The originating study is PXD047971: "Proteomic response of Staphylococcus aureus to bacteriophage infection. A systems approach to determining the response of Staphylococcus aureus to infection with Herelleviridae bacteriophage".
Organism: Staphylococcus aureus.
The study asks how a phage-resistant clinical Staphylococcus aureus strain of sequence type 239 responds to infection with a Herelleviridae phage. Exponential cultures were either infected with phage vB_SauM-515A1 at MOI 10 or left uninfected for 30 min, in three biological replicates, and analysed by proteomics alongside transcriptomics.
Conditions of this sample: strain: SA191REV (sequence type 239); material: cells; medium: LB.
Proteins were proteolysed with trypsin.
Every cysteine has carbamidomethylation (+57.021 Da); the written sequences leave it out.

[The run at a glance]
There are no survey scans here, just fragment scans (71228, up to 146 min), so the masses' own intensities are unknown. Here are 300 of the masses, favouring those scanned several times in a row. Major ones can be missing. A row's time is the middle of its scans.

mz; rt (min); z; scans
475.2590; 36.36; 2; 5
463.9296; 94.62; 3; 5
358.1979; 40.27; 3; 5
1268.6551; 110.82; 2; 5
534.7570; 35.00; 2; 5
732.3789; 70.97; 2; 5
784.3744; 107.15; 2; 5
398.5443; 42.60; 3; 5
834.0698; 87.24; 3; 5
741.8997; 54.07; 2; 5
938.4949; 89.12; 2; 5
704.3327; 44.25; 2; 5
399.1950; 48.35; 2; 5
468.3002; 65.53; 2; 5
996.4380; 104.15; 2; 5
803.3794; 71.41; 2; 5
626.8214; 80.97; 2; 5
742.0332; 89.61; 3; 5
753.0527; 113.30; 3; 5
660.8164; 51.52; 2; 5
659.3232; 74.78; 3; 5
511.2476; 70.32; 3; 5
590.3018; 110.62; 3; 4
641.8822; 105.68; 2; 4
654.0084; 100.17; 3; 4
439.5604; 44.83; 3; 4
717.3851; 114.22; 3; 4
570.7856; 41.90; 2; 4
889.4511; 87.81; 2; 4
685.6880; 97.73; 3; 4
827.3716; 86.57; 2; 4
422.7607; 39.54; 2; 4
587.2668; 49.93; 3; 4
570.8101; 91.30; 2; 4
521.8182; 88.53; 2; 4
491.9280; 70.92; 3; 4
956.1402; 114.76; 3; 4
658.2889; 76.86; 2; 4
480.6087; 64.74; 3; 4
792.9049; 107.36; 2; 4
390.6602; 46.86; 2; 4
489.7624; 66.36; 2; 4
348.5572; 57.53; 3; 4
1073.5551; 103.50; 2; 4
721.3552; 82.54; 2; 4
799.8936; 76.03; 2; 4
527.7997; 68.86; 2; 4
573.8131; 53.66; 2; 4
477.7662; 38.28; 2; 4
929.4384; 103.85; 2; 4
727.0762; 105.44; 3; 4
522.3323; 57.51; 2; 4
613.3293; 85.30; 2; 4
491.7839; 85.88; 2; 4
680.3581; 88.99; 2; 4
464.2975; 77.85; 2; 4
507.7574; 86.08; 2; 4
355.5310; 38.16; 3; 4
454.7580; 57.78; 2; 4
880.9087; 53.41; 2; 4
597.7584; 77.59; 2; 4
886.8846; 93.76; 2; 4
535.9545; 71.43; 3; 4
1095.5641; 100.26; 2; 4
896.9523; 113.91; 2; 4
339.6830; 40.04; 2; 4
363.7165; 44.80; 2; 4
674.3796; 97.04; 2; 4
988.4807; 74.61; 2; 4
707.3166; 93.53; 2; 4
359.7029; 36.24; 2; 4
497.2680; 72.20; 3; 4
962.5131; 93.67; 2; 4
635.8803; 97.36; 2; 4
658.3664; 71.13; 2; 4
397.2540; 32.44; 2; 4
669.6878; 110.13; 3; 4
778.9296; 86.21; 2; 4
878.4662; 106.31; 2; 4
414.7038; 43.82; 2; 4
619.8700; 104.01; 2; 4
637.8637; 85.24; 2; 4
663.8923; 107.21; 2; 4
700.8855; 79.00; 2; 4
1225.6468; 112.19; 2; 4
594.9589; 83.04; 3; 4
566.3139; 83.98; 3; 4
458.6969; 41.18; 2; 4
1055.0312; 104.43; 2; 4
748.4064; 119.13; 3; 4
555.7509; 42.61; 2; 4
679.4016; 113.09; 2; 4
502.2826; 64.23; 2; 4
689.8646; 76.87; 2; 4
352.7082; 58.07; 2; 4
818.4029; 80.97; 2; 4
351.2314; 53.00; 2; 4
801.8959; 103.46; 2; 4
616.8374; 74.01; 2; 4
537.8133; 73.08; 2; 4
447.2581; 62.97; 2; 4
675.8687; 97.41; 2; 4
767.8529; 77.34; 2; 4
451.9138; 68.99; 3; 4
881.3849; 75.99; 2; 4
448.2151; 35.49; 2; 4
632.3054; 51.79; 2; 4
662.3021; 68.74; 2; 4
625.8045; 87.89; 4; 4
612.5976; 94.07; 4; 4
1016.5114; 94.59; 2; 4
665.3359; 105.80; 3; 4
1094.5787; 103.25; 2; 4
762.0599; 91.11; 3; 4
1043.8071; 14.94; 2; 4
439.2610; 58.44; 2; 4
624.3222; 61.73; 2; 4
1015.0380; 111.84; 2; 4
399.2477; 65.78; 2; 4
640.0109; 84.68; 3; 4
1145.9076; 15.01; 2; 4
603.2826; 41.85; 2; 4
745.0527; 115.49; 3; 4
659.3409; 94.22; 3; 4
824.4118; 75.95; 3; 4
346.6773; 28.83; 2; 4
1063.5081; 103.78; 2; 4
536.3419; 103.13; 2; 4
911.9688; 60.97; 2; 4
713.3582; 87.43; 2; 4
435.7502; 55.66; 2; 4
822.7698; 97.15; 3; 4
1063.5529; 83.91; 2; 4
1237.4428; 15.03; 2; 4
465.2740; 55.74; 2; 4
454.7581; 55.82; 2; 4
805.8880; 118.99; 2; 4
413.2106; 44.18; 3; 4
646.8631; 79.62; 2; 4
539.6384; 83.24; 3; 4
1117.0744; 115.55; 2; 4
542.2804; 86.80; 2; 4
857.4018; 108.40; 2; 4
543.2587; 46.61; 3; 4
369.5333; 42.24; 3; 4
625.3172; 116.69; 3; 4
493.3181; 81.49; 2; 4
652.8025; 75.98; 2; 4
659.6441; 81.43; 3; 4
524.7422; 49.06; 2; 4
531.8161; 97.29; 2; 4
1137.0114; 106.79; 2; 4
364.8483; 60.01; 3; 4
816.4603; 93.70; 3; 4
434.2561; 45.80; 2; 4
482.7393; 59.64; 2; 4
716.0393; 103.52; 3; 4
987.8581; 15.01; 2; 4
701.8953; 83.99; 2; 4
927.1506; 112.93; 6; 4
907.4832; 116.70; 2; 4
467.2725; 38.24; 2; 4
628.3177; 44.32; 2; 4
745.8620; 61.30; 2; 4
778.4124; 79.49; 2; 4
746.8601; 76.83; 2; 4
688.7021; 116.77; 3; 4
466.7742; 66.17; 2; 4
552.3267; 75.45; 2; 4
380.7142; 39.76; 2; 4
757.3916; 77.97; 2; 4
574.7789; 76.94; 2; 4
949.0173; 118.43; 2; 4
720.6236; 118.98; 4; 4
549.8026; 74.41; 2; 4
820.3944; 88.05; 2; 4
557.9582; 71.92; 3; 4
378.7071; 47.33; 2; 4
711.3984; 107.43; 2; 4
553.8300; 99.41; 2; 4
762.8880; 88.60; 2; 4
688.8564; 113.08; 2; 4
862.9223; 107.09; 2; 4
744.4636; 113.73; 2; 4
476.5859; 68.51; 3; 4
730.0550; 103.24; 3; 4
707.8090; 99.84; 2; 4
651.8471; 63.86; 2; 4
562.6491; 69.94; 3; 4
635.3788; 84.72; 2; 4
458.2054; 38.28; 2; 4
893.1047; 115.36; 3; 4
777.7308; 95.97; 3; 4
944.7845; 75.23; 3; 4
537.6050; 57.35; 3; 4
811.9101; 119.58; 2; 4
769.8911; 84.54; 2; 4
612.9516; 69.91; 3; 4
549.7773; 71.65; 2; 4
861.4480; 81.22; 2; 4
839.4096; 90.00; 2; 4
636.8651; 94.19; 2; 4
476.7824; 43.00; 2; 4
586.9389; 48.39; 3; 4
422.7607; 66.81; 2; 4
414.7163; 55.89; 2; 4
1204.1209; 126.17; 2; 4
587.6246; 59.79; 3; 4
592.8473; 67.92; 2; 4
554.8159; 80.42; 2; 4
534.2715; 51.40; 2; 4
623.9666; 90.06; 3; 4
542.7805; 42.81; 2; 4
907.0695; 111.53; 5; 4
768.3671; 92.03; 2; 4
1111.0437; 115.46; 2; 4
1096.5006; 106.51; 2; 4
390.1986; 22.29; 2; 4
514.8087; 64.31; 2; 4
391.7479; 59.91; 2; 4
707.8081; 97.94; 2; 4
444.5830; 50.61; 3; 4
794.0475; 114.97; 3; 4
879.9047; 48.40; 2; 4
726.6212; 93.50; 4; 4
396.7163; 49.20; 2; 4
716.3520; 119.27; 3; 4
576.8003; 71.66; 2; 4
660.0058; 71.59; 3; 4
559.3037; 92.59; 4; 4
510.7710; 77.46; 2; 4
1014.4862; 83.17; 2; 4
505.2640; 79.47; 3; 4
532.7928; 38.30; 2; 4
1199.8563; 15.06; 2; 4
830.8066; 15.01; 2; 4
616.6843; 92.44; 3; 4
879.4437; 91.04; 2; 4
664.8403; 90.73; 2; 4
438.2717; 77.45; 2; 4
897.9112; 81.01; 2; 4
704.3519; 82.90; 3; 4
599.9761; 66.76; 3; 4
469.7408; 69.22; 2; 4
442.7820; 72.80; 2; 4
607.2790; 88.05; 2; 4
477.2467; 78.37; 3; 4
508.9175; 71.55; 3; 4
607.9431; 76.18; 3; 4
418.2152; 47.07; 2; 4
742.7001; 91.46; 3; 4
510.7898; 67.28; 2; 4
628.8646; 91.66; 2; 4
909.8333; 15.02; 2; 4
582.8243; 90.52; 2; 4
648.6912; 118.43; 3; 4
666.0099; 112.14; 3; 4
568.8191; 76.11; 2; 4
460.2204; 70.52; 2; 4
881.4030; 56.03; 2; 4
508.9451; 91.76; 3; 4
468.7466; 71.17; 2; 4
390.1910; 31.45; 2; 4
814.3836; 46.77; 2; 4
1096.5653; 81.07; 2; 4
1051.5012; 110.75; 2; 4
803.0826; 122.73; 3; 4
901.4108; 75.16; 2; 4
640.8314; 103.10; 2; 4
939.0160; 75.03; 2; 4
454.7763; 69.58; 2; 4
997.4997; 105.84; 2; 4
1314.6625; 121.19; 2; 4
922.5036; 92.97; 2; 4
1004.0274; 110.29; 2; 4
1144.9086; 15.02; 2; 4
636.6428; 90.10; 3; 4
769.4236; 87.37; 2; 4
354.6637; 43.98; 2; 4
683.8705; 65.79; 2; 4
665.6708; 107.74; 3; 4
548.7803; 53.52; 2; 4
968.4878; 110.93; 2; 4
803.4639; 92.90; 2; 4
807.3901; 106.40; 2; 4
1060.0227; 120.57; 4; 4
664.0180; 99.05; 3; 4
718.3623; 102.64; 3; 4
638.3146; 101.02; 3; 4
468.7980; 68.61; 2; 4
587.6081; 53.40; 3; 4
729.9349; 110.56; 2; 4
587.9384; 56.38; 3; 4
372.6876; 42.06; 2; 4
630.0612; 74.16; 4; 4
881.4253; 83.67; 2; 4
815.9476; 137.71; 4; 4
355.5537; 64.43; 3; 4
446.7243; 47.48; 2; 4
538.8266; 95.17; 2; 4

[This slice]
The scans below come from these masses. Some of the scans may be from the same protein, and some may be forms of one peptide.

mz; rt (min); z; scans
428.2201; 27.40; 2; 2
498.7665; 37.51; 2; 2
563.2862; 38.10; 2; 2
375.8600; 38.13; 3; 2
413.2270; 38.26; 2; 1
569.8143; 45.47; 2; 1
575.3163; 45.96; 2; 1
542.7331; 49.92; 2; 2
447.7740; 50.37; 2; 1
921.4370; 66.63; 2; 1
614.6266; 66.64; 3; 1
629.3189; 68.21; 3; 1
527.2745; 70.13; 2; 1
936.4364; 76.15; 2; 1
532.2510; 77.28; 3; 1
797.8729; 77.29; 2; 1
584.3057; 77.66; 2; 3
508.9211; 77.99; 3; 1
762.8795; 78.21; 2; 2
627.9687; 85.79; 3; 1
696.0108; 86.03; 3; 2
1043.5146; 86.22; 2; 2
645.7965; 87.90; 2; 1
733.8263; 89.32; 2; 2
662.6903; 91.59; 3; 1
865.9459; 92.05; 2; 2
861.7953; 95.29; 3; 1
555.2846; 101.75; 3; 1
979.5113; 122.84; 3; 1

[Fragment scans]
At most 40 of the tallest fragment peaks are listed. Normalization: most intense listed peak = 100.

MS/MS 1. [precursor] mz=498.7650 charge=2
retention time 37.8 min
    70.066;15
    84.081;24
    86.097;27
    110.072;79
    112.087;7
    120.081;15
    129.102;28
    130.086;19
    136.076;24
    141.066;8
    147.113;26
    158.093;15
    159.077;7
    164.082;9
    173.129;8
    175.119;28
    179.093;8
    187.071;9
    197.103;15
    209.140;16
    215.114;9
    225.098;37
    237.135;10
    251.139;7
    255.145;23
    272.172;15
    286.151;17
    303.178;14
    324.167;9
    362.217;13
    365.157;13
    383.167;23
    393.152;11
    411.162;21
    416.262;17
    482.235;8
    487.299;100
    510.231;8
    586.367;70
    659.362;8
Top hit: ADSHVAIAGR
Match probability: 99%
Identified fragments:
    70.066;15 unassigned
    84.081;24 unassigned
    86.097;27 imm(L/I)
    110.072;79 imm(H)
    112.087;7 imm(R-NH3)
    120.081;15 unassigned
    129.102;28 unassigned
    130.086;19 unassigned
    136.076;24 unassigned
    141.066;8 unassigned
    147.113;26 unassigned
    158.093;15 y1-NH3
    159.077;7 a2
    164.082;9 unassigned
    173.129;8 unassigned
    175.119;28 y1
    179.093;8 unassigned
    187.071;9 b2
    197.103;15 int SH-CO
    209.140;16 int HV-CO
    215.114;9 y2-NH3
    225.098;37 int SH
    237.135;10 int HV
    251.139;7 unassigned
    255.145;23 unassigned
    272.172;15 unassigned
    286.151;17 y3-NH3
    303.178;14 y3
    324.167;9 int SHV
    362.217;13 y7^2
    365.157;13 unassigned
    383.167;23 a4
    393.152;11 b4-H2O
    411.162;21 b4
    416.262;17 y4
    482.235;8 a5
    487.299;100 y5
    510.231;8 b5
    586.367;70 y6
    659.362;8 unassigned

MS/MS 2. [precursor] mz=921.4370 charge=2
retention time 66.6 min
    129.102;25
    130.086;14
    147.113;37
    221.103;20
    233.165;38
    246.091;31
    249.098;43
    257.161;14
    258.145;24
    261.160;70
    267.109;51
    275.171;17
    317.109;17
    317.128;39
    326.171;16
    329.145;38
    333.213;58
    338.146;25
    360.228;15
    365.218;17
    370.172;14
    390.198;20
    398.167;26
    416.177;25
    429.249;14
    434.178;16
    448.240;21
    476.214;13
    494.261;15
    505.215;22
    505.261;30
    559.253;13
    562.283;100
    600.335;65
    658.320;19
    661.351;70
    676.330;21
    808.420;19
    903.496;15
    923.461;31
Top hit: EHANAFTELNDPIDQK
Match probability: 90%
Identified fragments:
    129.102;25 y1-H2O
    130.086;14 y1-NH3
    147.113;37 y1
    221.103;20 unassigned
    233.165;38 unassigned
    246.091;31 unassigned
    249.098;43 b2-H2O
    257.161;14 y2-H2O
    258.145;24 y2-NH3
    261.160;70 unassigned
    267.109;51 b2
    275.171;17 y2
    317.109;17 unassigned
    317.128;39 unassigned
    326.171;16 int DPI
    329.145;38 unassigned
    333.213;58 unassigned
    338.146;25 b3
    360.228;15 unassigned
    365.218;17 unassigned
    370.172;14 unassigned
    390.198;20 y3
    398.167;26 unassigned
    416.177;25 unassigned
    429.249;14 unassigned
    434.178;16 b4-H2O
    448.240;21 unassigned
    476.214;13 unassigned
    494.261;15 unassigned
    505.215;22 b5-H2O
    505.261;30 unassigned
    559.253;13 unassigned
    562.283;100 unassigned
    600.335;65 y5
    658.320;19 unassigned
    661.351;70 unassigned
    676.330;21 unassigned
    808.420;19 unassigned
    903.496;15 unassigned
    923.461;31 unassigned

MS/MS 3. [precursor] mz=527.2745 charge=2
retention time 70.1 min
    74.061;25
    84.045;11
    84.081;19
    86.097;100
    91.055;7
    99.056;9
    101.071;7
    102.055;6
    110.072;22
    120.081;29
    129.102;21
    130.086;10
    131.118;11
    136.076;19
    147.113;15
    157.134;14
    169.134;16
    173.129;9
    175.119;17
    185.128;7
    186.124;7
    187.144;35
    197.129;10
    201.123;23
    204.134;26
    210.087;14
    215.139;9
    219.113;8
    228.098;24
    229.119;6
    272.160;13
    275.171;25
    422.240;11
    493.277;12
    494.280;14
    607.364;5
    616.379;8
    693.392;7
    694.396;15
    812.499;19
Top hit: unknown

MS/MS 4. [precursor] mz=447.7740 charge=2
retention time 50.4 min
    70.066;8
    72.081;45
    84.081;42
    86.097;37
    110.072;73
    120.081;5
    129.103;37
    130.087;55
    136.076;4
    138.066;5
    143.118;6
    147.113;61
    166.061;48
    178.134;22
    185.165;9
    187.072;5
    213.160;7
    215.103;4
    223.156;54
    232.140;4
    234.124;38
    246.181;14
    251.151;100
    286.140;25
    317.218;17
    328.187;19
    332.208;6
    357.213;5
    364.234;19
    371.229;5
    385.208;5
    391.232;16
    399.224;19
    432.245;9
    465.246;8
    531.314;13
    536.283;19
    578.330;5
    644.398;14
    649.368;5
Top hit: LHIVDAVK
Match probability: 99%
Identified fragments:
    70.066;8 unassigned
    72.081;45 imm(V)
    84.081;42 imm(K-NH3)
    86.097;37 imm(L/I)
    110.072;73 imm(H)
    120.081;5 unassigned
    129.103;37 y1-H2O
    130.087;55 y1-NH3
    136.076;4 unassigned
    138.066;5 unassigned
    143.118;6 unassigned
    147.113;61 y1
    166.061;48 unassigned
    178.134;22 unassigned
    185.165;9 int IV-CO
    187.072;5 int DA
    213.160;7 int IV
    215.103;4 int VD
    223.156;54 a2
    232.140;4 unassigned
    234.124;38 unassigned
    246.181;14 y2
    251.151;100 b2
    286.140;25 int VDA
    317.218;17 y3
    328.187;19 int IVD
    332.208;6 unassigned
    357.213;5 unassigned
    364.234;19 b3
    371.229;5 unassigned
    385.208;5 int VDAV
    391.232;16 y7^2
    399.224;19 int IVDA
    432.245;9 y4
    465.246;8 int HIVD
    531.314;13 y5
    536.283;19 unassigned
    578.330;5 b5
    644.398;14 y6
    649.368;5 b6

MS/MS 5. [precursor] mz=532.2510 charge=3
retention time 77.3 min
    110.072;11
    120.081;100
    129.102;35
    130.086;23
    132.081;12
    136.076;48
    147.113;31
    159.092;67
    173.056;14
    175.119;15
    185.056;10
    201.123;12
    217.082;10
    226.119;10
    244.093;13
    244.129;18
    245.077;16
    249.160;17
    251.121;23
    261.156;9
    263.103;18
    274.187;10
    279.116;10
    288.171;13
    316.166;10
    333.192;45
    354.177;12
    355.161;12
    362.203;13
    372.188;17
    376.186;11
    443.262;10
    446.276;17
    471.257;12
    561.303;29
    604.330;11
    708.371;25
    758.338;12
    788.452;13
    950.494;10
Top hit: KDQVGDDEFDLWK
Match probability: 99%
Identified fragments:
    110.072;11 unassigned
    120.081;100 imm(F)
    129.102;35 y1-H2O
    130.086;23 y1-NH3
    132.081;12 unassigned
    136.076;48 unassigned
    147.113;31 y1
    159.092;67 imm(W)
    173.056;14 int GD
    175.119;15 unassigned
    185.056;10 unassigned
    201.123;12 unassigned
    217.082;10 int DE-CO
    226.119;10 b2-H2O
    244.093;13 int DQ
    244.129;18 b2
    245.077;16 int DE
    249.160;17 unassigned
    251.121;23 unassigned
    261.156;9 unassigned
    263.103;18 int FD
    274.187;10 unassigned
    279.116;10 unassigned
    288.171;13 unassigned
    316.166;10 y2-NH3
    333.192;45 y2
    354.177;12 b3-H2O
    355.161;12 b3-NH3
    362.203;13 unassigned
    372.188;17 b3
    376.186;11 int FDL
    443.262;10 a4
    446.276;17 y3
    471.257;12 b4
    561.303;29 y4
    604.330;11 unassigned
    708.371;25 y5
    758.338;12 b7
    788.452;13 unassigned
    950.494;10 unassigned

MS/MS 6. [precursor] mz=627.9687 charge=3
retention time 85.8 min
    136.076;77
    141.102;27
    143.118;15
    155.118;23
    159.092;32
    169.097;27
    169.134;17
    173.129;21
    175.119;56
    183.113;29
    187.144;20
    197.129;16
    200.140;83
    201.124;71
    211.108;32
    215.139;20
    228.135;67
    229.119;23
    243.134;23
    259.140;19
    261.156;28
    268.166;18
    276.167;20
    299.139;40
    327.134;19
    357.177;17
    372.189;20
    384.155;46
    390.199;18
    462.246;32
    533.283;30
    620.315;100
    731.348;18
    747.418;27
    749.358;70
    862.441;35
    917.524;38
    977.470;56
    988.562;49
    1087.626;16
Top hit: VQYNGETIDLESAWTR
Match probability: 99%
Identified fragments:
    136.076;77 imm(Y)
    141.102;27 unassigned
    143.118;15 unassigned
    155.118;23 unassigned
    159.092;32 imm(W)
    169.097;27 unassigned
    169.134;17 unassigned
    173.129;21 unassigned
    175.119;56 y1
    183.113;29 unassigned
    187.144;20 int TI-CO
    197.129;16 int TI-H2O
    200.140;83 a2
    201.124;71 int ID-CO
    211.108;32 b2-NH3
    215.139;20 int TI
    228.135;67 b2
    229.119;23 int ID
    243.134;23 int LE
    259.140;19 y2-NH3
    261.156;28 unassigned
    268.166;18 unassigned
    276.167;20 y2
    299.139;40 unassigned
    327.134;19 unassigned
    357.177;17 unassigned
    372.189;20 unassigned
    384.155;46 unassigned
    390.199;18 unassigned
    462.246;32 y3
    533.283;30 y4
    620.315;100 y5
    731.348;18 y6-H2O
    747.418;27 unassigned
    749.358;70 y6
    862.441;35 y7
    917.524;38 unassigned
    977.470;56 y8
    988.562;49 unassigned
    1087.626;16 unassigned

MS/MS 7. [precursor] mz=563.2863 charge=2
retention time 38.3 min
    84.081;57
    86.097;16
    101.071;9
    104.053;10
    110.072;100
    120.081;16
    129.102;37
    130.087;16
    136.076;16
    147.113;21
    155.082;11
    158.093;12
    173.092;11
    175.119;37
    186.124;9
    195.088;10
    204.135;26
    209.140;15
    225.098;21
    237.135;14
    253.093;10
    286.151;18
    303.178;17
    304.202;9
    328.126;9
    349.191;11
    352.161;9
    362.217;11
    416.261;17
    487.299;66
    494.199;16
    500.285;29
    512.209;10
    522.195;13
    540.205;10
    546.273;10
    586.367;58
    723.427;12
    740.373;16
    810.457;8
Against scan 1, the neutral mass is about 129.04 Da heavier. The peaks in common include that scan's y1, y3, y4, y5, y6 and y7^2. Moved by the same mass: scan 1's b4 to 540.205 (b5 here).
Top hit: EADSHVAIAGR
Match probability: 99%
Identified fragments:
    84.081;57 unassigned
    86.097;16 imm(L/I)
    101.071;9 unassigned
    104.053;10 unassigned
    110.072;100 imm(H)
    120.081;16 unassigned
    129.102;37 unassigned
    130.087;16 unassigned
    136.076;16 unassigned
    147.113;21 unassigned
    155.082;11 unassigned
    158.093;12 y1-NH3
    173.092;11 a2
    175.119;37 y1
    186.124;9 unassigned
    195.088;10 unassigned
    204.135;26 unassigned
    209.140;15 int HV-CO
    225.098;21 int SH
    237.135;14 int HV
    253.093;10 unassigned
    286.151;18 y3-NH3
    303.178;17 y3
    304.202;9 unassigned
    328.126;9 unassigned
    349.191;11 unassigned
    352.161;9 unassigned
    362.217;11 y7^2
    416.261;17 y4
    487.299;66 y5
    494.199;16 unassigned
    500.285;29 unassigned
    512.209;10 a5
    522.195;13 b5-H2O
    540.205;10 b5
    546.273;10 unassigned
    586.367;58 y6
    723.427;12 y7
    740.373;16 unassigned
    810.457;8 y8

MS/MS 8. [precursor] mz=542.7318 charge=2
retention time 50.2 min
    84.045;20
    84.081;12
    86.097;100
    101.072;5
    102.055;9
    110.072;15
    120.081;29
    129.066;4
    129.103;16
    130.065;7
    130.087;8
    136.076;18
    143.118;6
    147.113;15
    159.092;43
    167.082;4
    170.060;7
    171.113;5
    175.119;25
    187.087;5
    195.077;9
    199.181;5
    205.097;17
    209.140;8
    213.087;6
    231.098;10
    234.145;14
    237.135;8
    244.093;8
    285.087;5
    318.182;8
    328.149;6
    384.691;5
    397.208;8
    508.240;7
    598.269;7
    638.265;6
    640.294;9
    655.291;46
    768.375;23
Top hit: EEWDQYSK
Match probability: 99%
Identified fragments:
    84.045;20 imm(E-H2O)
    84.081;12 imm(K-NH3)
    86.097;100 unassigned
    101.072;5 imm(Q)
    102.055;9 a1
    110.072;15 unassigned
    120.081;29 unassigned
    129.066;4 unassigned
    129.103;16 y1-H2O
    130.065;7 unassigned
    130.087;8 y1-NH3
    136.076;18 imm(Y)
    143.118;6 unassigned
    147.113;15 y1
    159.092;43 imm(W)
    167.082;4 unassigned
    170.060;7 unassigned
    171.113;5 unassigned
    175.119;25 unassigned
    187.087;5 unassigned
    195.077;9 unassigned
    199.181;5 unassigned
    205.097;17 unassigned
    209.140;8 unassigned
    213.087;6 unassigned
    231.098;10 a2
    234.145;14 y2
    237.135;8 unassigned
    244.093;8 unassigned
    285.087;5 unassigned
    318.182;8 unassigned
    328.149;6 unassigned
    384.691;5 unassigned
    397.208;8 y3
    508.240;7 y4-NH3
    598.269;7 unassigned
    638.265;6 unassigned
    640.294;9 y5
    655.291;46 unassigned
    768.375;23 unassigned

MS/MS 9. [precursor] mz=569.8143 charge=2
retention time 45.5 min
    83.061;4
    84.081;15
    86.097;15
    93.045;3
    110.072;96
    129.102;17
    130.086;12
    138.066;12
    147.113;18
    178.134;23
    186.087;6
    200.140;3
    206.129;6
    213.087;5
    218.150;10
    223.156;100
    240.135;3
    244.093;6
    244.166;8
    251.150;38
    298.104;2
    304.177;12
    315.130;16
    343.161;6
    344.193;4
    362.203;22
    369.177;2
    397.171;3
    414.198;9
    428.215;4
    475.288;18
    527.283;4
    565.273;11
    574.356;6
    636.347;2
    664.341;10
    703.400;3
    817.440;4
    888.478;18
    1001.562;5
Top hit: HIANEVLGSAK
Match probability: 99%
Identified fragments:
    83.061;4 unassigned
    84.081;15 imm(K-NH3)
    86.097;15 imm(L/I)
    93.045;3 unassigned
    110.072;96 imm(H)
    129.102;17 y1-H2O
    130.086;12 y1-NH3
    138.066;12 unassigned
    147.113;18 y1
    178.134;23 unassigned
    186.087;6 int AN
    200.140;3 y2-H2O
    206.129;6 unassigned
    213.087;5 unassigned
    218.150;10 y2
    223.156;100 a2
    240.135;3 unassigned
    244.093;6 int NE
    244.166;8 unassigned
    251.150;38 b2
    298.104;2 unassigned
    304.177;12 b3-H2O
    315.130;16 int ANE
    343.161;6 int NEV
    344.193;4 y4-H2O
    362.203;22 y4
    369.177;2 unassigned
    397.171;3 unassigned
    414.198;9 int ANEV
    428.215;4 int IANE
    475.288;18 y5
    527.283;4 unassigned
    565.273;11 b5
    574.356;6 y6
    636.347;2 a6
    664.341;10 b6
    703.400;3 y7
    817.440;4 y8
    888.478;18 y9
    1001.562;5 y10

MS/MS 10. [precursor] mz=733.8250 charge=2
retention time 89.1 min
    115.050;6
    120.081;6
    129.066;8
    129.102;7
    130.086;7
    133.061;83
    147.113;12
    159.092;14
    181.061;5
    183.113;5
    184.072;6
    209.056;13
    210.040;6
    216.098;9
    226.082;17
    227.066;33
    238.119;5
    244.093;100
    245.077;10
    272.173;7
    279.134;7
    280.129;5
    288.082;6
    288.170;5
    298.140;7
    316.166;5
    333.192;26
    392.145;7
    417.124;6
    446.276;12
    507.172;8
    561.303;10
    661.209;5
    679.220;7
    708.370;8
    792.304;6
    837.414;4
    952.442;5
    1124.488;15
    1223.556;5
Against scan 5, the neutral mass is about 128.10 Da lighter. Recurring here: scan 5's y1, y2, y3, y4 and y5. Shifted by that mass: scan 5's b3 to 244.093 (b2 here).
Top hit: DQVGDDEFDLWK
Match probability: 99%
Identified fragments:
    115.050;6 unassigned
    120.081;6 imm(F)
    129.066;8 unassigned
    129.102;7 y1-H2O
    130.086;7 y1-NH3
    133.061;83 unassigned
    147.113;12 y1
    159.092;14 imm(W)
    181.061;5 unassigned
    183.113;5 unassigned
    184.072;6 unassigned
    209.056;13 unassigned
    210.040;6 unassigned
    216.098;9 a2
    226.082;17 b2-H2O
    227.066;33 b2-NH3
    238.119;5 unassigned
    244.093;100 b2
    245.077;10 int DE
    272.173;7 unassigned
    279.134;7 unassigned
    280.129;5 unassigned
    288.082;6 int GDD
    288.170;5 unassigned
    298.140;7 unassigned
    316.166;5 y2-NH3
    333.192;26 y2
    392.145;7 int DEF
    417.124;6 int GDDE
    446.276;12 y3
    507.172;8 int DDEF
    561.303;10 y4
    661.209;5 unassigned
    679.220;7 unassigned
    708.370;8 y5
    792.304;6 unassigned
    837.414;4 y6
    952.442;5 y7
    1124.488;15 y9
    1223.556;5 y10

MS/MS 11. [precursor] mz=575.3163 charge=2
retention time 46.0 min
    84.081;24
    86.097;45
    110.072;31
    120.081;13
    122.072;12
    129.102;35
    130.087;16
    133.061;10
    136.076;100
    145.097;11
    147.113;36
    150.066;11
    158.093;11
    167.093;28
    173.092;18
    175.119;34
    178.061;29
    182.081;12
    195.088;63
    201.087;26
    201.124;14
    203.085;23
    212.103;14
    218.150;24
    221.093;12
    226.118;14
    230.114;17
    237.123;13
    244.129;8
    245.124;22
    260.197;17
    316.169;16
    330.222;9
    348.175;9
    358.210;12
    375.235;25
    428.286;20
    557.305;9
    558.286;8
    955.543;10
Top hit: GHPTEISPLAK
Match probability: 80%
Identified fragments:
    84.081;24 imm(K-NH3)
    86.097;45 imm(L/I)
    110.072;31 imm(H)
    120.081;13 unassigned
    122.072;12 unassigned
    129.102;35 y1-H2O
    130.087;16 y1-NH3
    133.061;10 unassigned
    136.076;100 unassigned
    145.097;11 unassigned
    147.113;36 y1
    150.066;11 unassigned
    158.093;11 unassigned
    167.093;28 a2
    173.092;18 unassigned
    175.119;34 unassigned
    178.061;29 unassigned
    182.081;12 unassigned
    195.088;63 b2
    201.087;26 unassigned
    201.124;14 y2-NH3
    203.085;23 unassigned
    212.103;14 unassigned
    218.150;24 y2
    221.093;12 unassigned
    226.118;14 unassigned
    230.114;17 unassigned
    237.123;13 unassigned
    244.129;8 unassigned
    245.124;22 unassigned
    260.197;17 unassigned
    316.169;16 unassigned
    330.222;9 unassigned
    348.175;9 unassigned
    358.210;12 unassigned
    375.235;25 unassigned
    428.286;20 y4
    557.305;9 unassigned
    558.286;8 unassigned
    955.543;10 y9

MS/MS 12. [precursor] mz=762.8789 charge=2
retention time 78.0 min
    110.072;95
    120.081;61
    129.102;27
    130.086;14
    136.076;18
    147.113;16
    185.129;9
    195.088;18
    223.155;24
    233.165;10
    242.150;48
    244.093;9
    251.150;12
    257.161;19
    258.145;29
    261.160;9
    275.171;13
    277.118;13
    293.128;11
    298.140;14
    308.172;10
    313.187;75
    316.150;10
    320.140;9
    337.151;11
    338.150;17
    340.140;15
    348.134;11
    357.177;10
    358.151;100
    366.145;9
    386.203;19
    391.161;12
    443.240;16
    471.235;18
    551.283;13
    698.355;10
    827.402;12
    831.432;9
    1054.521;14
Top hit: YGHILNEFFEQK
Match probability: 99%
Identified fragments:
    110.072;95 imm(H)
    120.081;61 imm(F)
    129.102;27 y1-H2O
    130.086;14 y1-NH3
    136.076;18 imm(Y)
    147.113;16 y1
    185.129;9 unassigned
    195.088;18 int GH
    223.155;24 int HI-CO
    233.165;10 unassigned
    242.150;48 unassigned
    244.093;9 int NE
    251.150;12 int HI
    257.161;19 y2-H2O
    258.145;29 y2-NH3
    261.160;9 unassigned
    275.171;13 y2
    277.118;13 int EF
    293.128;11 unassigned
    298.140;14 unassigned
    308.172;10 int GHI
    313.187;75 unassigned
    316.150;10 unassigned
    320.140;9 unassigned
    337.151;11 unassigned
    338.150;17 unassigned
    340.140;15 b3-H2O
    348.134;11 unassigned
    357.177;10 int LNE
    358.151;100 b3
    366.145;9 unassigned
    386.203;19 y3-H2O
    391.161;12 int NEF
    443.240;16 a4
    471.235;18 b4
    551.283;13 y4
    698.355;10 unassigned
    827.402;12 b7
    831.432;9 unassigned
    1054.521;14 y8

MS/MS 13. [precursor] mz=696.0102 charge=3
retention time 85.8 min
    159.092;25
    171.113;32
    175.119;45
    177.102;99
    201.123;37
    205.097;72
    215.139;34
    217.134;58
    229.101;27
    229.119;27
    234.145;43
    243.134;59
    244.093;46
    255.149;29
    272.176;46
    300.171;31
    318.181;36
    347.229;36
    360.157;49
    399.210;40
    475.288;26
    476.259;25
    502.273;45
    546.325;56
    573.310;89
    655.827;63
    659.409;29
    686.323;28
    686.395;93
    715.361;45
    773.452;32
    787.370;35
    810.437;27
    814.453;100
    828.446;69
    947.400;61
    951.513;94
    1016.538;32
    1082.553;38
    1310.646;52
Top hit: GFLEVETPMMHQIAGGAAAR
Match probability: 99%
Identified fragments:
    159.092;25 unassigned
    171.113;32 unassigned
    175.119;45 y1
    177.102;99 a2
    201.123;37 int EV-CO
    205.097;72 b2
    215.139;34 int LE-CO
    217.134;58 unassigned
    229.101;27 int PM
    229.119;27 int EV
    234.145;43 unassigned
    243.134;59 int LE
    244.093;46 unassigned
    255.149;29 unassigned
    272.176;46 unassigned
    300.171;31 b3-H2O
    318.181;36 b3
    347.229;36 unassigned
    360.157;49 unassigned
    399.210;40 unassigned
    475.288;26 unassigned
    476.259;25 y10^2
    502.273;45 y6
    546.325;56 unassigned
    573.310;89 y7
    655.827;63 y13^2
    659.409;29 unassigned
    686.323;28 unassigned
    686.395;93 y8
    715.361;45 unassigned
    773.452;32 unassigned
    787.370;35 unassigned
    810.437;27 unassigned
    814.453;100 y9
    828.446;69 unassigned
    947.400;61 unassigned
    951.513;94 y10
    1016.538;32 unassigned
    1082.553;38 y11
    1310.646;52 y13

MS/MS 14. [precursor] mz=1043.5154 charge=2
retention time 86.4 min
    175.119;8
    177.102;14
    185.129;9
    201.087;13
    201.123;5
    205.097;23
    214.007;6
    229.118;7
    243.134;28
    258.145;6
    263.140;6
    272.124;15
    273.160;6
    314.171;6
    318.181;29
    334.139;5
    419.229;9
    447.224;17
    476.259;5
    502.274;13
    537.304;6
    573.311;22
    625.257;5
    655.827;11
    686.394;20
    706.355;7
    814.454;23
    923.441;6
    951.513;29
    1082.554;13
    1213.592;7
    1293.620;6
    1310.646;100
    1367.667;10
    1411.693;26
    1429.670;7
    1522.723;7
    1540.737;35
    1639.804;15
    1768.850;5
The same neutral mass as scan 13, at another charge. Shared peaks include that scan's y7, y8, y9, y10, y10^2, y11, y13 and y13^2.
Top hit: GFLEVETPMMHQIAGGAAAR
Match probability: 99%
Identified fragments:
    175.119;8 y1
    177.102;14 a2
    185.129;9 int IA
    201.087;13 unassigned
    201.123;5 int EV-CO
    205.097;23 b2
    214.007;6 unassigned
    229.118;7 int EV
    243.134;28 int LE
    258.145;6 unassigned
    263.140;6 unassigned
    272.124;15 unassigned
    273.160;6 unassigned
    314.171;6 unassigned
    318.181;29 b3
    334.139;5 unassigned
    419.229;9 a4
    447.224;17 b4
    476.259;5 y10^2
    502.274;13 y6
    537.304;6 unassigned
    573.311;22 y7
    625.257;5 int PMMHQ
    655.827;11 y13^2
    686.394;20 y8
    706.355;7 y14^2
    814.454;23 y9
    923.441;6 unassigned
    951.513;29 y10
    1082.554;13 y11
    1213.592;7 y12
    1293.620;6 y13-NH3
    1310.646;100 y13
    1367.667;10 unassigned
    1411.693;26 y14
    1429.670;7 unassigned
    1522.723;7 y15-H2O
    1540.737;35 y15
    1639.804;15 y16
    1768.850;5 y17

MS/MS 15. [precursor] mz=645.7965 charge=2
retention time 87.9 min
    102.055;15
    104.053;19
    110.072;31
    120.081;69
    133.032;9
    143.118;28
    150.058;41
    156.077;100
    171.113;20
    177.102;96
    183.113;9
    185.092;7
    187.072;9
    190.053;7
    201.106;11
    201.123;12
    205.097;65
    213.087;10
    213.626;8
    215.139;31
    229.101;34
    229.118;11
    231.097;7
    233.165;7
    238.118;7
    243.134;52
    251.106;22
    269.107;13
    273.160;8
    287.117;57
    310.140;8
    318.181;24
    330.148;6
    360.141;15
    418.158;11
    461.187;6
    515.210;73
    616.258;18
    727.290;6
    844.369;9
Relative to scan 13, the neutral mass is about 795.43 Da lighter. Recurring here: that scan's b2 and b3. Shifted by that mass: scan 13's y10 to 156.077 (y1 here), y11 to 287.117 (y2 here), y13 to 515.210 (y4 here).
Top hit: GFLEVETPMMH
Match probability: 99%
Identified fragments:
    102.055;15 imm(E)
    104.053;19 imm(M)
    110.072;31 imm(H)
    120.081;69 imm(F)
    133.032;9 unassigned
    143.118;28 unassigned
    150.058;41 unassigned
    156.077;100 y1
    171.113;20 unassigned
    177.102;96 a2
    183.113;9 unassigned
    185.092;7 unassigned
    187.072;9 unassigned
    190.053;7 unassigned
    201.106;11 int PM-CO
    201.123;12 int EV-CO
    205.097;65 b2
    213.087;10 int ET-H2O
    213.626;8 unassigned
    215.139;31 int LE-CO
    229.101;34 int PM
    229.118;11 int EV
    231.097;7 int ET
    233.165;7 unassigned
    238.118;7 unassigned
    243.134;52 int LE
    251.106;22 unassigned
    269.107;13 y2-H2O
    273.160;8 unassigned
    287.117;57 y2
    310.140;8 unassigned
    318.181;24 b3
    330.148;6 int TPM
    360.141;15 int PMM
    418.158;11 y3
    461.187;6 int TPMM
    515.210;73 y4
    616.258;18 y5
    727.290;6 y6-H2O
    844.369;9 y7

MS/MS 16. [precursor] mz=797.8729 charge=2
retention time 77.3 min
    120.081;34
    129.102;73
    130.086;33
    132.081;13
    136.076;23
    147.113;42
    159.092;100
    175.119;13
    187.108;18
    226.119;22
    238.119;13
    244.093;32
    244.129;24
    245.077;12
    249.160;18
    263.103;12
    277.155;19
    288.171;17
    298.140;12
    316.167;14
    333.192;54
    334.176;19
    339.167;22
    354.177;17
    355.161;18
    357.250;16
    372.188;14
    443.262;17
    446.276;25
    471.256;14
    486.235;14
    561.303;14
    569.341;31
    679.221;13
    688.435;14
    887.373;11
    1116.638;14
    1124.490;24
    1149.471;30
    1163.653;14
Same neutral mass as scan 5, in a different charge state and at about the same time. The peaks in common include that scan's b2, b3, b4, y1, y2, y3 and y4.
Top hit: KDQVGDDEFDLWK
Match probability: 99%
Identified fragments:
    120.081;34 imm(F)
    129.102;73 y1-H2O
    130.086;33 y1-NH3
    132.081;13 unassigned
    136.076;23 unassigned
    147.113;42 y1
    159.092;100 imm(W)
    175.119;13 unassigned
    187.108;18 unassigned
    226.119;22 b2-H2O
    238.119;13 unassigned
    244.093;32 int DQ
    244.129;24 b2
    245.077;12 int DE
    249.160;18 unassigned
    263.103;12 int FD
    277.155;19 unassigned
    288.171;17 unassigned
    298.140;12 unassigned
    316.167;14 y2-NH3
    333.192;54 y2
    334.176;19 unassigned
    339.167;22 unassigned
    354.177;17 b3-H2O
    355.161;18 b3-NH3
    357.250;16 unassigned
    372.188;14 b3
    443.262;17 a4
    446.276;25 y3
    471.256;14 b4
    486.235;14 unassigned
    561.303;14 y4
    569.341;31 unassigned
    679.221;13 unassigned
    688.435;14 unassigned
    887.373;11 b8
    1116.638;14 unassigned
    1124.490;24 y9
    1149.471;30 b10
    1163.653;14 unassigned

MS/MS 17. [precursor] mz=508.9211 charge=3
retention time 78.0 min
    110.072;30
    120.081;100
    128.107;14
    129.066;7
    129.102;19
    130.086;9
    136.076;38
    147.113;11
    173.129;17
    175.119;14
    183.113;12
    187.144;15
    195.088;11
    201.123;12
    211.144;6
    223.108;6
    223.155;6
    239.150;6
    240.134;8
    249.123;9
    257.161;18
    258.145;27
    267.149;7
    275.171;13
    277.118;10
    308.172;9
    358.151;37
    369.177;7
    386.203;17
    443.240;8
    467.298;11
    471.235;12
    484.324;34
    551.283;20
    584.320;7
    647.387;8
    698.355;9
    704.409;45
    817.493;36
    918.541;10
Same neutral mass as scan 12, at another charge and at about the same time. Shared peaks include scan 12's b3, b4, y1, y2 and y4.
Top hit: YGHILNEFFEQK
Match probability: 99%
Identified fragments:
    110.072;30 imm(H)
    120.081;100 imm(F)
    128.107;14 unassigned
    129.066;7 unassigned
    129.102;19 y1-H2O
    130.086;9 y1-NH3
    136.076;38 imm(Y)
    147.113;11 y1
    173.129;17 unassigned
    175.119;14 unassigned
    183.113;12 unassigned
    187.144;15 unassigned
    195.088;11 int GH
    201.123;12 unassigned
    211.144;6 unassigned
    223.108;6 unassigned
    223.155;6 unassigned
    239.150;6 unassigned
    240.134;8 unassigned
    249.123;9 int EF-CO
    257.161;18 y2-H2O
    258.145;27 y2-NH3
    267.149;7 unassigned
    275.171;13 y2
    277.118;10 int EF
    308.172;9 int GHI
    358.151;37 b3
    369.177;7 unassigned
    386.203;17 y3-H2O
    443.240;8 a4
    467.298;11 unassigned
    471.235;12 b4
    484.324;34 unassigned
    551.283;20 y4
    584.320;7 b5
    647.387;8 unassigned
    698.355;9 unassigned
    704.409;45 unassigned
    817.493;36 unassigned
    918.541;10 unassigned
Looks chimeric with: VTLGYPLVR, 2+, precursor 509.31. Ions: y1 (175.119) | b2 (201.123) | y4 (484.324) | y5 (647.387) | y6 (704.409) | y7 (817.493) | y8 (918.541)

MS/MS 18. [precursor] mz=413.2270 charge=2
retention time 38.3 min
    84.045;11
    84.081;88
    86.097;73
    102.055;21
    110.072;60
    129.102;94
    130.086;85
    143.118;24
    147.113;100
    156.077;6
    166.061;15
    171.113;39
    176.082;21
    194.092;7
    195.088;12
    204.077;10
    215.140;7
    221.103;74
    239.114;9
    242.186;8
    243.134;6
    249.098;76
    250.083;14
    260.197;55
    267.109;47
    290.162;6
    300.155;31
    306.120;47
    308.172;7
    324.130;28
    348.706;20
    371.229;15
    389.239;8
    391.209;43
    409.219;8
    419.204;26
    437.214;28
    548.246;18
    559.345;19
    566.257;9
Top hit: EHGIEIK
Match probability: 99%
Identified fragments:
    84.045;11 imm(E-H2O)
    84.081;88 imm(K-NH3)
    86.097;73 imm(L/I)
    102.055;21 a1
    110.072;60 imm(H)
    129.102;94 y1-H2O
    130.086;85 y1-NH3
    143.118;24 int GI-CO
    147.113;100 y1
    156.077;6 unassigned
    166.061;15 unassigned
    171.113;39 int GI
    176.082;21 unassigned
    194.092;7 unassigned
    195.088;12 int HG
    204.077;10 unassigned
    215.140;7 int IE-CO
    221.103;74 unassigned
    239.114;9 a2
    242.186;8 y2-H2O
    243.134;6 int IE
    249.098;76 b2-H2O
    250.083;14 unassigned
    260.197;55 y2
    267.109;47 b2
    290.162;6 unassigned
    300.155;31 int GIE
    306.120;47 b3-H2O
    308.172;7 int HGI
    324.130;28 b3
    348.706;20 y6^2
    371.229;15 y3-H2O
    389.239;8 y3
    391.209;43 unassigned
    409.219;8 a4
    419.204;26 b4-H2O
    437.214;28 b4
    548.246;18 b5-H2O
    559.345;19 y5
    566.257;9 b5

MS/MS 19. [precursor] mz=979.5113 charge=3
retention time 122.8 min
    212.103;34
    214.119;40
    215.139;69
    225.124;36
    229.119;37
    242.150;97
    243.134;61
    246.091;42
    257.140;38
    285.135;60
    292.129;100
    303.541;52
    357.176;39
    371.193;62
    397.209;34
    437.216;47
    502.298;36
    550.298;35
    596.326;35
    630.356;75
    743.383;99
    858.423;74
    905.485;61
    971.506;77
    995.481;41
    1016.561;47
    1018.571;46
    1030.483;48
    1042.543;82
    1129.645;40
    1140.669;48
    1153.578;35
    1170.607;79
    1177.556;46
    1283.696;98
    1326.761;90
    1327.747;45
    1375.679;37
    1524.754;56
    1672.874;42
Top hit: unassigned

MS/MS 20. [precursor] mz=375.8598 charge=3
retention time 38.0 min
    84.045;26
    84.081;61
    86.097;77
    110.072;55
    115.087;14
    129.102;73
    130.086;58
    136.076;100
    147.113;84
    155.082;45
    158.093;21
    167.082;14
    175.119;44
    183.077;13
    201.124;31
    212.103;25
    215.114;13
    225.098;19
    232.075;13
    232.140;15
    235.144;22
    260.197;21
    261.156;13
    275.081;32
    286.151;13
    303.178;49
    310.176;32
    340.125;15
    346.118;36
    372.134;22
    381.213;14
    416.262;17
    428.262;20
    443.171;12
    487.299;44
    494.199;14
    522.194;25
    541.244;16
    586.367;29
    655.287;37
The same neutral mass as scan 7, in a different charge state and at about the same time. Recurring here: scan 7's y1, y3, y4, y5 and y6.
Top hit: EADSHVAIAGR
Match probability: 99%
Identified fragments:
    84.045;26 imm(E-H2O)
    84.081;61 unassigned
    86.097;77 imm(L/I)
    110.072;55 imm(H)
    115.087;14 unassigned
    129.102;73 unassigned
    130.086;58 unassigned
    136.076;100 unassigned
    147.113;84 unassigned
    155.082;45 unassigned
    158.093;21 y1-NH3
    167.082;14 unassigned
    175.119;44 y1
    183.077;13 b2-H2O
    201.124;31 unassigned
    212.103;25 unassigned
    215.114;13 y2-NH3
    225.098;19 unassigned
    232.075;13 unassigned
    232.140;15 y2
    235.144;22 unassigned
    260.197;21 unassigned
    261.156;13 unassigned
    275.081;32 unassigned
    286.151;13 y3-NH3
    303.178;49 y3
    310.176;32 unassigned
    340.125;15 int DSH
    346.118;36 unassigned
    372.134;22 unassigned
    381.213;14 unassigned
    416.262;17 y4
    428.262;20 unassigned
    443.171;12 unassigned
    487.299;44 y5
    494.199;14 unassigned
    522.194;25 b5-H2O
    541.244;16 unassigned
    586.367;29 y6
    655.287;37 unassigned

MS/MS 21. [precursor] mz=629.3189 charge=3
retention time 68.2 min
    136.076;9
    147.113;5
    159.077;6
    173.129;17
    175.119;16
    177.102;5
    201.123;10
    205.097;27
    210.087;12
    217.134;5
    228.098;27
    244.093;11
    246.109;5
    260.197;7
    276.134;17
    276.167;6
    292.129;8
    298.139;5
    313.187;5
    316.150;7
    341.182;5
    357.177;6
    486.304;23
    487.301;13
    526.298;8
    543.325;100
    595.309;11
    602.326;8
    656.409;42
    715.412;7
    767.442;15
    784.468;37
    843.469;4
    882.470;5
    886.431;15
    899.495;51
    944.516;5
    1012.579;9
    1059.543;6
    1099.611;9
Top hit: PFVTHHNALDATLYMR
Match probability: 35%
Identified fragments:
    136.076;9 imm(Y)
    147.113;5 unassigned
    159.077;6 unassigned
    173.129;17 unassigned
    175.119;16 y1
    177.102;5 unassigned
    201.123;10 unassigned
    205.097;27 unassigned
    210.087;12 unassigned
    217.134;5 a2
    228.098;27 unassigned
    244.093;11 unassigned
    246.109;5 unassigned
    260.197;7 unassigned
    276.134;17 unassigned
    276.167;6 unassigned
    292.129;8 unassigned
    298.139;5 unassigned
    313.187;5 unassigned
    316.150;7 unassigned
    341.182;5 unassigned
    357.177;6 unassigned
    486.304;23 unassigned
    487.301;13 unassigned
    526.298;8 unassigned
    543.325;100 unassigned
    595.309;11 unassigned
    602.326;8 unassigned
    656.409;42 unassigned
    715.412;7 unassigned
    767.442;15 unassigned
    784.468;37 unassigned
    843.469;4 unassigned
    882.470;5 unassigned
    886.431;15 b8-H2O
    899.495;51 unassigned
    944.516;5 unassigned
    1012.579;9 unassigned
    1059.543;6 unassigned
    1099.611;9 unassigned

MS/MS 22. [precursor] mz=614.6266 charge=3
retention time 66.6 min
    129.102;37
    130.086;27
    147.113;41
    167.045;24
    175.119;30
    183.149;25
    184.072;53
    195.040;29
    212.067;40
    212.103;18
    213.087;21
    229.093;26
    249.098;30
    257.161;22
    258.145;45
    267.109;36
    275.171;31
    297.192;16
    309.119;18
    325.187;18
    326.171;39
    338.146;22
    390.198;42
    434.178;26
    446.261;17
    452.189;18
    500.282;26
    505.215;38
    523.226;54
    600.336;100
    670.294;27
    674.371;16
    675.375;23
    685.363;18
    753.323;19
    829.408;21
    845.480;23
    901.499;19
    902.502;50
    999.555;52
The same neutral mass as scan 2, at another charge and at about the same time. The peaks in common include scan 2's b2, b3, y1, y2, y3 and y5.
Top hit: EHANAFTELNDPIDQK
Match probability: 99%
Identified fragments:
    129.102;37 y1-H2O
    130.086;27 y1-NH3
    147.113;41 y1
    167.045;24 unassigned
    175.119;30 unassigned
    183.149;25 unassigned
    184.072;53 unassigned
    195.040;29 unassigned
    212.067;40 unassigned
    212.103;18 unassigned
    213.087;21 int DP
    229.093;26 unassigned
    249.098;30 b2-H2O
    257.161;22 y2-H2O
    258.145;45 y2-NH3
    267.109;36 b2
    275.171;31 y2
    297.192;16 unassigned
    309.119;18 unassigned
    325.187;18 unassigned
    326.171;39 int DPI
    338.146;22 b3
    390.198;42 y3
    434.178;26 b4-H2O
    446.261;17 unassigned
    452.189;18 b4
    500.282;26 unassigned
    505.215;38 b5-H2O
    523.226;54 b5
    600.336;100 y5
    670.294;27 b6
    674.371;16 unassigned
    675.375;23 unassigned
    685.363;18 unassigned
    753.323;19 unassigned
    829.408;21 y7
    845.480;23 unassigned
    901.499;19 unassigned
    902.502;50 unassigned
    999.555;52 unassigned

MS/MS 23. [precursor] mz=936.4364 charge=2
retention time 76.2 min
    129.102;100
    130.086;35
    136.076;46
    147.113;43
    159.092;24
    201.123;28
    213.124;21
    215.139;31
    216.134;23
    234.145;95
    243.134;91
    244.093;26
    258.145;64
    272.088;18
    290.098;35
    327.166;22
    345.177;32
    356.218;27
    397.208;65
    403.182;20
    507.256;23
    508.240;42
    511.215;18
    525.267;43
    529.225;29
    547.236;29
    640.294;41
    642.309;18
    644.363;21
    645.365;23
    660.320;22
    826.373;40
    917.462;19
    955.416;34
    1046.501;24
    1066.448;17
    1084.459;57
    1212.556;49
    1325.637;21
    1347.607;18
Compared with scan 8, the neutral mass is about 787.41 Da heavier. Recurring here: scan 8's y1, y2, y3 and y5.
Top hit: SGLSSDLKEEWDQYSK
Match probability: 99%
Identified fragments:
    129.102;100 y1-H2O
    130.086;35 y1-NH3
    136.076;46 imm(Y)
    147.113;43 y1
    159.092;24 imm(W)
    201.123;28 int LS
    213.124;21 unassigned
    215.139;31 unassigned
    216.134;23 y2-H2O
    234.145;95 y2
    243.134;91 unassigned
    244.093;26 int DQ
    258.145;64 b3
    272.088;18 int SSD-H2O
    290.098;35 int SSD
    327.166;22 b4-H2O
    345.177;32 b4
    356.218;27 unassigned
    397.208;65 y3
    403.182;20 int LSSD
    507.256;23 y4-H2O
    508.240;42 y4-NH3
    511.215;18 unassigned
    525.267;43 y4
    529.225;29 b6-H2O
    547.236;29 b6
    640.294;41 y5
    642.309;18 b7-H2O
    644.363;21 unassigned
    645.365;23 unassigned
    660.320;22 b7
    826.373;40 y6
    917.462;19 b9
    955.416;34 y7
    1046.501;24 b10
    1066.448;17 y8-H2O
    1084.459;57 y8
    1212.556;49 y9
    1325.637;21 y10
    1347.607;18 b12

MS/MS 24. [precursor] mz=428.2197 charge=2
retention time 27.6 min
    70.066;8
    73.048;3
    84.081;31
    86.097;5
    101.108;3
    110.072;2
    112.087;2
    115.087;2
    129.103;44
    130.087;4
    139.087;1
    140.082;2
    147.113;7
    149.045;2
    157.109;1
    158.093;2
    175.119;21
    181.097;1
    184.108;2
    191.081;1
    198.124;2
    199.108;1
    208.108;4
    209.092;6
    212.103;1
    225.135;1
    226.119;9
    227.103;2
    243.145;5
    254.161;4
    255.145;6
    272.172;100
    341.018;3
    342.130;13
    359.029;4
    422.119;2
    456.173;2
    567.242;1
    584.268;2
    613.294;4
Top hit: KNPEDPR
Match probability: 95%
Identified fragments:
    70.066;8 imm(P)
    73.048;3 unassigned
    84.081;31 imm(K-NH3)
    86.097;5 unassigned
    101.108;3 a1
    110.072;2 unassigned
    112.087;2 imm(R-NH3)
    115.087;2 unassigned
    129.103;44 unassigned
    130.087;4 unassigned
    139.087;1 unassigned
    140.082;2 unassigned
    147.113;7 unassigned
    149.045;2 unassigned
    157.109;1 y1-H2O
    158.093;2 y1-NH3
    175.119;21 y1
    181.097;1 unassigned
    184.108;2 int NP-CO
    191.081;1 unassigned
    198.124;2 unassigned
    199.108;1 int PE-CO
    208.108;4 unassigned
    209.092;6 int PE-H2O
    212.103;1 int NP
    225.135;1 b2-H2O
    226.119;9 b2-NH3
    227.103;2 int PE
    243.145;5 b2
    254.161;4 y2-H2O
    255.145;6 y2-NH3
    272.172;100 y2
    341.018;3 unassigned
    342.130;13 int PED
    359.029;4 unassigned
    422.119;2 unassigned
    456.173;2 int NPED
    567.242;1 b5-NH3
    584.268;2 b5
    613.294;4 y5

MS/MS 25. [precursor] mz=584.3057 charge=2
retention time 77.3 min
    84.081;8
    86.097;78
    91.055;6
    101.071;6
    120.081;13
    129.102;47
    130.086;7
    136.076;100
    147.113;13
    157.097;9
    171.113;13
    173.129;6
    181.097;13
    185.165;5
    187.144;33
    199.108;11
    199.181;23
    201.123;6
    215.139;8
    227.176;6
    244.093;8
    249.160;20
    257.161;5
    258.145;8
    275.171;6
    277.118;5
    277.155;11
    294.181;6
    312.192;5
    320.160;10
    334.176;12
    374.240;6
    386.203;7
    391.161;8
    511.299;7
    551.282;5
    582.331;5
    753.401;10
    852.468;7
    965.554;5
Relative to scan 17, this peptide measures about 357.14 Da lighter. The peaks in common include that scan's y1, y2 and y4. Moved by the same mass: scan 17's b5 to 227.176 (b2 here).
Top hit: ILNEFFEQK
Match probability: 80%
Identified fragments:
    84.081;8 imm(K-NH3)
    86.097;78 imm(L/I)
    91.055;6 unassigned
    101.071;6 imm(Q)
    120.081;13 imm(F)
    129.102;47 y1-H2O
    130.086;7 y1-NH3
    136.076;100 unassigned
    147.113;13 y1
    157.097;9 unassigned
    171.113;13 unassigned
    173.129;6 unassigned
    181.097;13 unassigned
    185.165;5 unassigned
    187.144;33 unassigned
    199.108;11 unassigned
    199.181;23 a2
    201.123;6 unassigned
    215.139;8 unassigned
    227.176;6 b2
    244.093;8 unassigned
    249.160;20 unassigned
    257.161;5 y2-H2O
    258.145;8 y2-NH3
    275.171;6 y2
    277.118;5 unassigned
    277.155;11 unassigned
    294.181;6 unassigned
    312.192;5 unassigned
    320.160;10 unassigned
    334.176;12 unassigned
    374.240;6 unassigned
    386.203;7 y3-H2O
    391.161;8 int NEF
    511.299;7 unassigned
    551.282;5 y4
    582.331;5 unassigned
    753.401;10 unassigned
    852.468;7 unassigned
    965.554;5 unassigned

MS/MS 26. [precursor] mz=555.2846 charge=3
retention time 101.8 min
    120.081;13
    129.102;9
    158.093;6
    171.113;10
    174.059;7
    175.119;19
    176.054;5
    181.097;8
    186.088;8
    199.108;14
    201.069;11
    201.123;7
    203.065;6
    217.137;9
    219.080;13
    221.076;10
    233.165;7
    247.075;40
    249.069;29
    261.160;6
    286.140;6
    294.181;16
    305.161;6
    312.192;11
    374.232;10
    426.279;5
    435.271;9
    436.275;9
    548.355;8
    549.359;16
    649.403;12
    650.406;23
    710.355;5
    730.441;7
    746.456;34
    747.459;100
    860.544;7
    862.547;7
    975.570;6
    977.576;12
Top hit: NADLGDIVGVEGVMFK
Match probability: 60%
Identified fragments:
    120.081;13 imm(F)
    129.102;9 y1-H2O
    158.093;6 a2
    171.113;10 unassigned
    174.059;7 unassigned
    175.119;19 unassigned
    176.054;5 unassigned
    181.097;8 unassigned
    186.088;8 b2
    199.108;14 unassigned
    201.069;11 unassigned
    201.123;7 unassigned
    203.065;6 unassigned
    217.137;9 unassigned
    219.080;13 unassigned
    221.076;10 unassigned
    233.165;7 unassigned
    247.075;40 unassigned
    249.069;29 unassigned
    261.160;6 unassigned
    286.140;6 unassigned
    294.181;16 y2
    305.161;6 unassigned
    312.192;11 unassigned
    374.232;10 unassigned
    426.279;5 unassigned
    435.271;9 unassigned
    436.275;9 unassigned
    548.355;8 unassigned
    549.359;16 unassigned
    649.403;12 unassigned
    650.406;23 unassigned
    710.355;5 y6
    730.441;7 unassigned
    746.456;34 unassigned
    747.459;100 unassigned
    860.544;7 unassigned
    862.547;7 unassigned
    975.570;6 unassigned
    977.576;12 unassigned

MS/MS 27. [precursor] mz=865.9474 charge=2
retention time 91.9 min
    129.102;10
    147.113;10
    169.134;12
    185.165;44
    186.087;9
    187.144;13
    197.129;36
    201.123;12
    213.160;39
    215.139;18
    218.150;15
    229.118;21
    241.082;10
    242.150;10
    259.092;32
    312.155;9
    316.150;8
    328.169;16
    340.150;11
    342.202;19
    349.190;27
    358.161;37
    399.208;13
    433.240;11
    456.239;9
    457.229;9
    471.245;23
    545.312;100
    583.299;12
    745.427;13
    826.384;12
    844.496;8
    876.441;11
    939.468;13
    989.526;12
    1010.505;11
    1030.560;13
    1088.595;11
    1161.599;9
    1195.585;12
Top hit: AGFAHVQDLAGQIQIY
Match probability: 80%
Identified fragments:
    129.102;10 unassigned
    147.113;10 unassigned
    169.134;12 unassigned
    185.165;44 unassigned
    186.087;9 unassigned
    187.144;13 unassigned
    197.129;36 unassigned
    201.123;12 unassigned
    213.160;39 unassigned
    215.139;18 unassigned
    218.150;15 unassigned
    229.118;21 unassigned
    241.082;10 unassigned
    242.150;10 unassigned
    259.092;32 unassigned
    312.155;9 unassigned
    316.150;8 unassigned
    328.169;16 unassigned
    340.150;11 unassigned
    342.202;19 unassigned
    349.190;27 unassigned
    358.161;37 unassigned
    399.208;13 unassigned
    433.240;11 unassigned
    456.239;9 unassigned
    457.229;9 unassigned
    471.245;23 unassigned
    545.312;100 unassigned
    583.299;12 b6
    745.427;13 unassigned
    826.384;12 b8
    844.496;8 unassigned
    876.441;11 unassigned
    939.468;13 b9
    989.526;12 unassigned
    1010.505;11 b10
    1030.560;13 unassigned
    1088.595;11 unassigned
    1161.599;9 unassigned
    1195.585;12 b12

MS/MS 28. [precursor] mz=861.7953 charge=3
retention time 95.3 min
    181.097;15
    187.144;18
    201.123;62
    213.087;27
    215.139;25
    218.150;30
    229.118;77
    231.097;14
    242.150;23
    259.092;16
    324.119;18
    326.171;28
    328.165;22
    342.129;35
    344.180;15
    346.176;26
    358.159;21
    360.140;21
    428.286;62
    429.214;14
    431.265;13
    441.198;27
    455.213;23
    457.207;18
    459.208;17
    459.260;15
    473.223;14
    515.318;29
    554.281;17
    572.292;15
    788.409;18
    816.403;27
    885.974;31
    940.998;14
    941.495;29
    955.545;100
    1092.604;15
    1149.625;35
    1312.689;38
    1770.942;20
Top hit: VEETLIQPTFIYGHPTEISPLAK
Match probability: 99%
Identified fragments:
    181.097;15 unassigned
    187.144;18 int TL-CO
    201.123;62 a2
    213.087;27 int ET-H2O
    215.139;25 int TL
    218.150;30 y2
    229.118;77 b2
    231.097;14 int ET
    242.150;23 int IQ
    259.092;16 int EE
    324.119;18 unassigned
    326.171;28 int ETL-H2O
    328.165;22 int PTF-H2O
    342.129;35 int EET-H2O
    344.180;15 int ETL
    346.176;26 int PTF
    358.159;21 b3
    360.140;21 int EET
    428.286;62 y4
    429.214;14 unassigned
    431.265;13 unassigned
    441.198;27 b4-H2O
    455.213;23 unassigned
    457.207;18 unassigned
    459.208;17 b4
    459.260;15 int PTFI
    473.223;14 int EETL
    515.318;29 y5
    554.281;17 b5-H2O
    572.292;15 b5
    788.409;18 unassigned
    816.403;27 unassigned
    885.974;31 y16^2
    940.998;14 y17-H2O^2
    941.495;29 y17-NH3^2
    955.545;100 y9
    1092.604;15 y10
    1149.625;35 y11
    1312.689;38 y12
    1770.942;20 y16

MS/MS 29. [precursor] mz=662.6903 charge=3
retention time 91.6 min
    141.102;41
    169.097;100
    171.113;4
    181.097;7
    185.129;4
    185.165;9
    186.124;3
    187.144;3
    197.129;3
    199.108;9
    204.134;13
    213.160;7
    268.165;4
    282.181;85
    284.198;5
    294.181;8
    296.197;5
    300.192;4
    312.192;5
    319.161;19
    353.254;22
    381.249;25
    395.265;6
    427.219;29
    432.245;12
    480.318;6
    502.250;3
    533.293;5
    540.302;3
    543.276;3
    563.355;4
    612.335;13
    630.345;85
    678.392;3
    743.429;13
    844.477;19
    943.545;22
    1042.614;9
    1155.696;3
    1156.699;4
Top hit: AGFAHVQDLAGQIQIYVR
Match probability: 60%
Identified fragments:
    141.102;41 unassigned
    169.097;100 unassigned
    171.113;4 unassigned
    181.097;7 unassigned
    185.129;4 unassigned
    185.165;9 unassigned
    186.124;3 unassigned
    187.144;3 unassigned
    197.129;3 unassigned
    199.108;9 unassigned
    204.134;13 unassigned
    213.160;7 unassigned
    268.165;4 unassigned
    282.181;85 unassigned
    284.198;5 unassigned
    294.181;8 unassigned
    296.197;5 unassigned
    300.192;4 unassigned
    312.192;5 unassigned
    319.161;19 unassigned
    353.254;22 unassigned
    381.249;25 unassigned
    395.265;6 unassigned
    427.219;29 unassigned
    432.245;12 unassigned
    480.318;6 unassigned
    502.250;3 unassigned
    533.293;5 unassigned
    540.302;3 unassigned
    543.276;3 unassigned
    563.355;4 unassigned
    612.335;13 unassigned
    630.345;85 unassigned
    678.392;3 y5
    743.429;13 unassigned
    844.477;19 unassigned
    943.545;22 unassigned
    1042.614;9 unassigned
    1155.696;3 unassigned
    1156.699;4 unassigned

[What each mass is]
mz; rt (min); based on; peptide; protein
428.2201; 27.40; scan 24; KNPEDPR; lysS
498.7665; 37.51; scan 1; ADSHVAIAGR; lysS
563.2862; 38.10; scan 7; EADSHVAIAGR; lysS
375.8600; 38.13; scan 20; EADSHVAIAGR; lysS
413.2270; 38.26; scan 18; EHGIEIK; lysS
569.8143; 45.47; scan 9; HIANEVLGSAK; lysS
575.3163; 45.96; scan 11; GHPTEISPLAK (uncertain); lysS, if the peptide is right
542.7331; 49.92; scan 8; EEWDQYSK; lysS
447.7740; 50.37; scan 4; LHIVDAVK; lysS
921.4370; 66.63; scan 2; EHANAFTELNDPIDQK; lysS
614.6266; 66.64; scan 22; EHANAFTELNDPIDQK; lysS
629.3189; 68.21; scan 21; PFVTHHNALDATLYMR (only a guess); lysS, if the peptide is right
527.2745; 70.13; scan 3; unassigned; -
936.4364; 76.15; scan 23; SGLSSDLKEEWDQYSK; lysS
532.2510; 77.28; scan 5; KDQVGDDEFDLWK; lysS
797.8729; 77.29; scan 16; KDQVGDDEFDLWK; lysS
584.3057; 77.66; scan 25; ILNEFFEQK (uncertain); lysS, if the peptide is right
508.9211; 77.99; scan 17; YGHILNEFFEQK; lysS
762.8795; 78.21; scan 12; YGHILNEFFEQK; lysS
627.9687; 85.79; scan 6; VQYNGETIDLESAWTR; lysS
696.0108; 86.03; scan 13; GFLEVETPMMHQIAGGAAAR; lysS
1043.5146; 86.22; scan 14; GFLEVETPMMHQIAGGAAAR; lysS
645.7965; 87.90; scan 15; GFLEVETPMMH; lysS
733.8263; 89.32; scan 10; DQVGDDEFDLWK; lysS
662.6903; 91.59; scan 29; AGFAHVQDLAGQIQIYVR (uncertain); lysS, if the peptide is right
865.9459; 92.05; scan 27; AGFAHVQDLAGQIQIY (uncertain); lysS, if the peptide is right
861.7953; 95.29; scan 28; VEETLIQPTFIYGHPTEISPLAK; lysS
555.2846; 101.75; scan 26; NADLGDIVGVEGVMFK (uncertain); lysS, if the peptide is right
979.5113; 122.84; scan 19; unassigned; -

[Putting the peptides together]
- Scans 1, 2, 4, 5, 6, 7, 8, 9, 10, 12, 13, 14, 15, 16, 17, 18, 20, 22, 23, 24 and 28: 16 peptides of Lysine--tRNA ligase (lysS, P67609). These scans cover residues 34-49, 56-66, 94-106, 194-213, 292-326, 348-354, 359-400 and 413-428 of its 495 residues. Scans 11, 21, 25, 26, 27 and 29 may belong here too.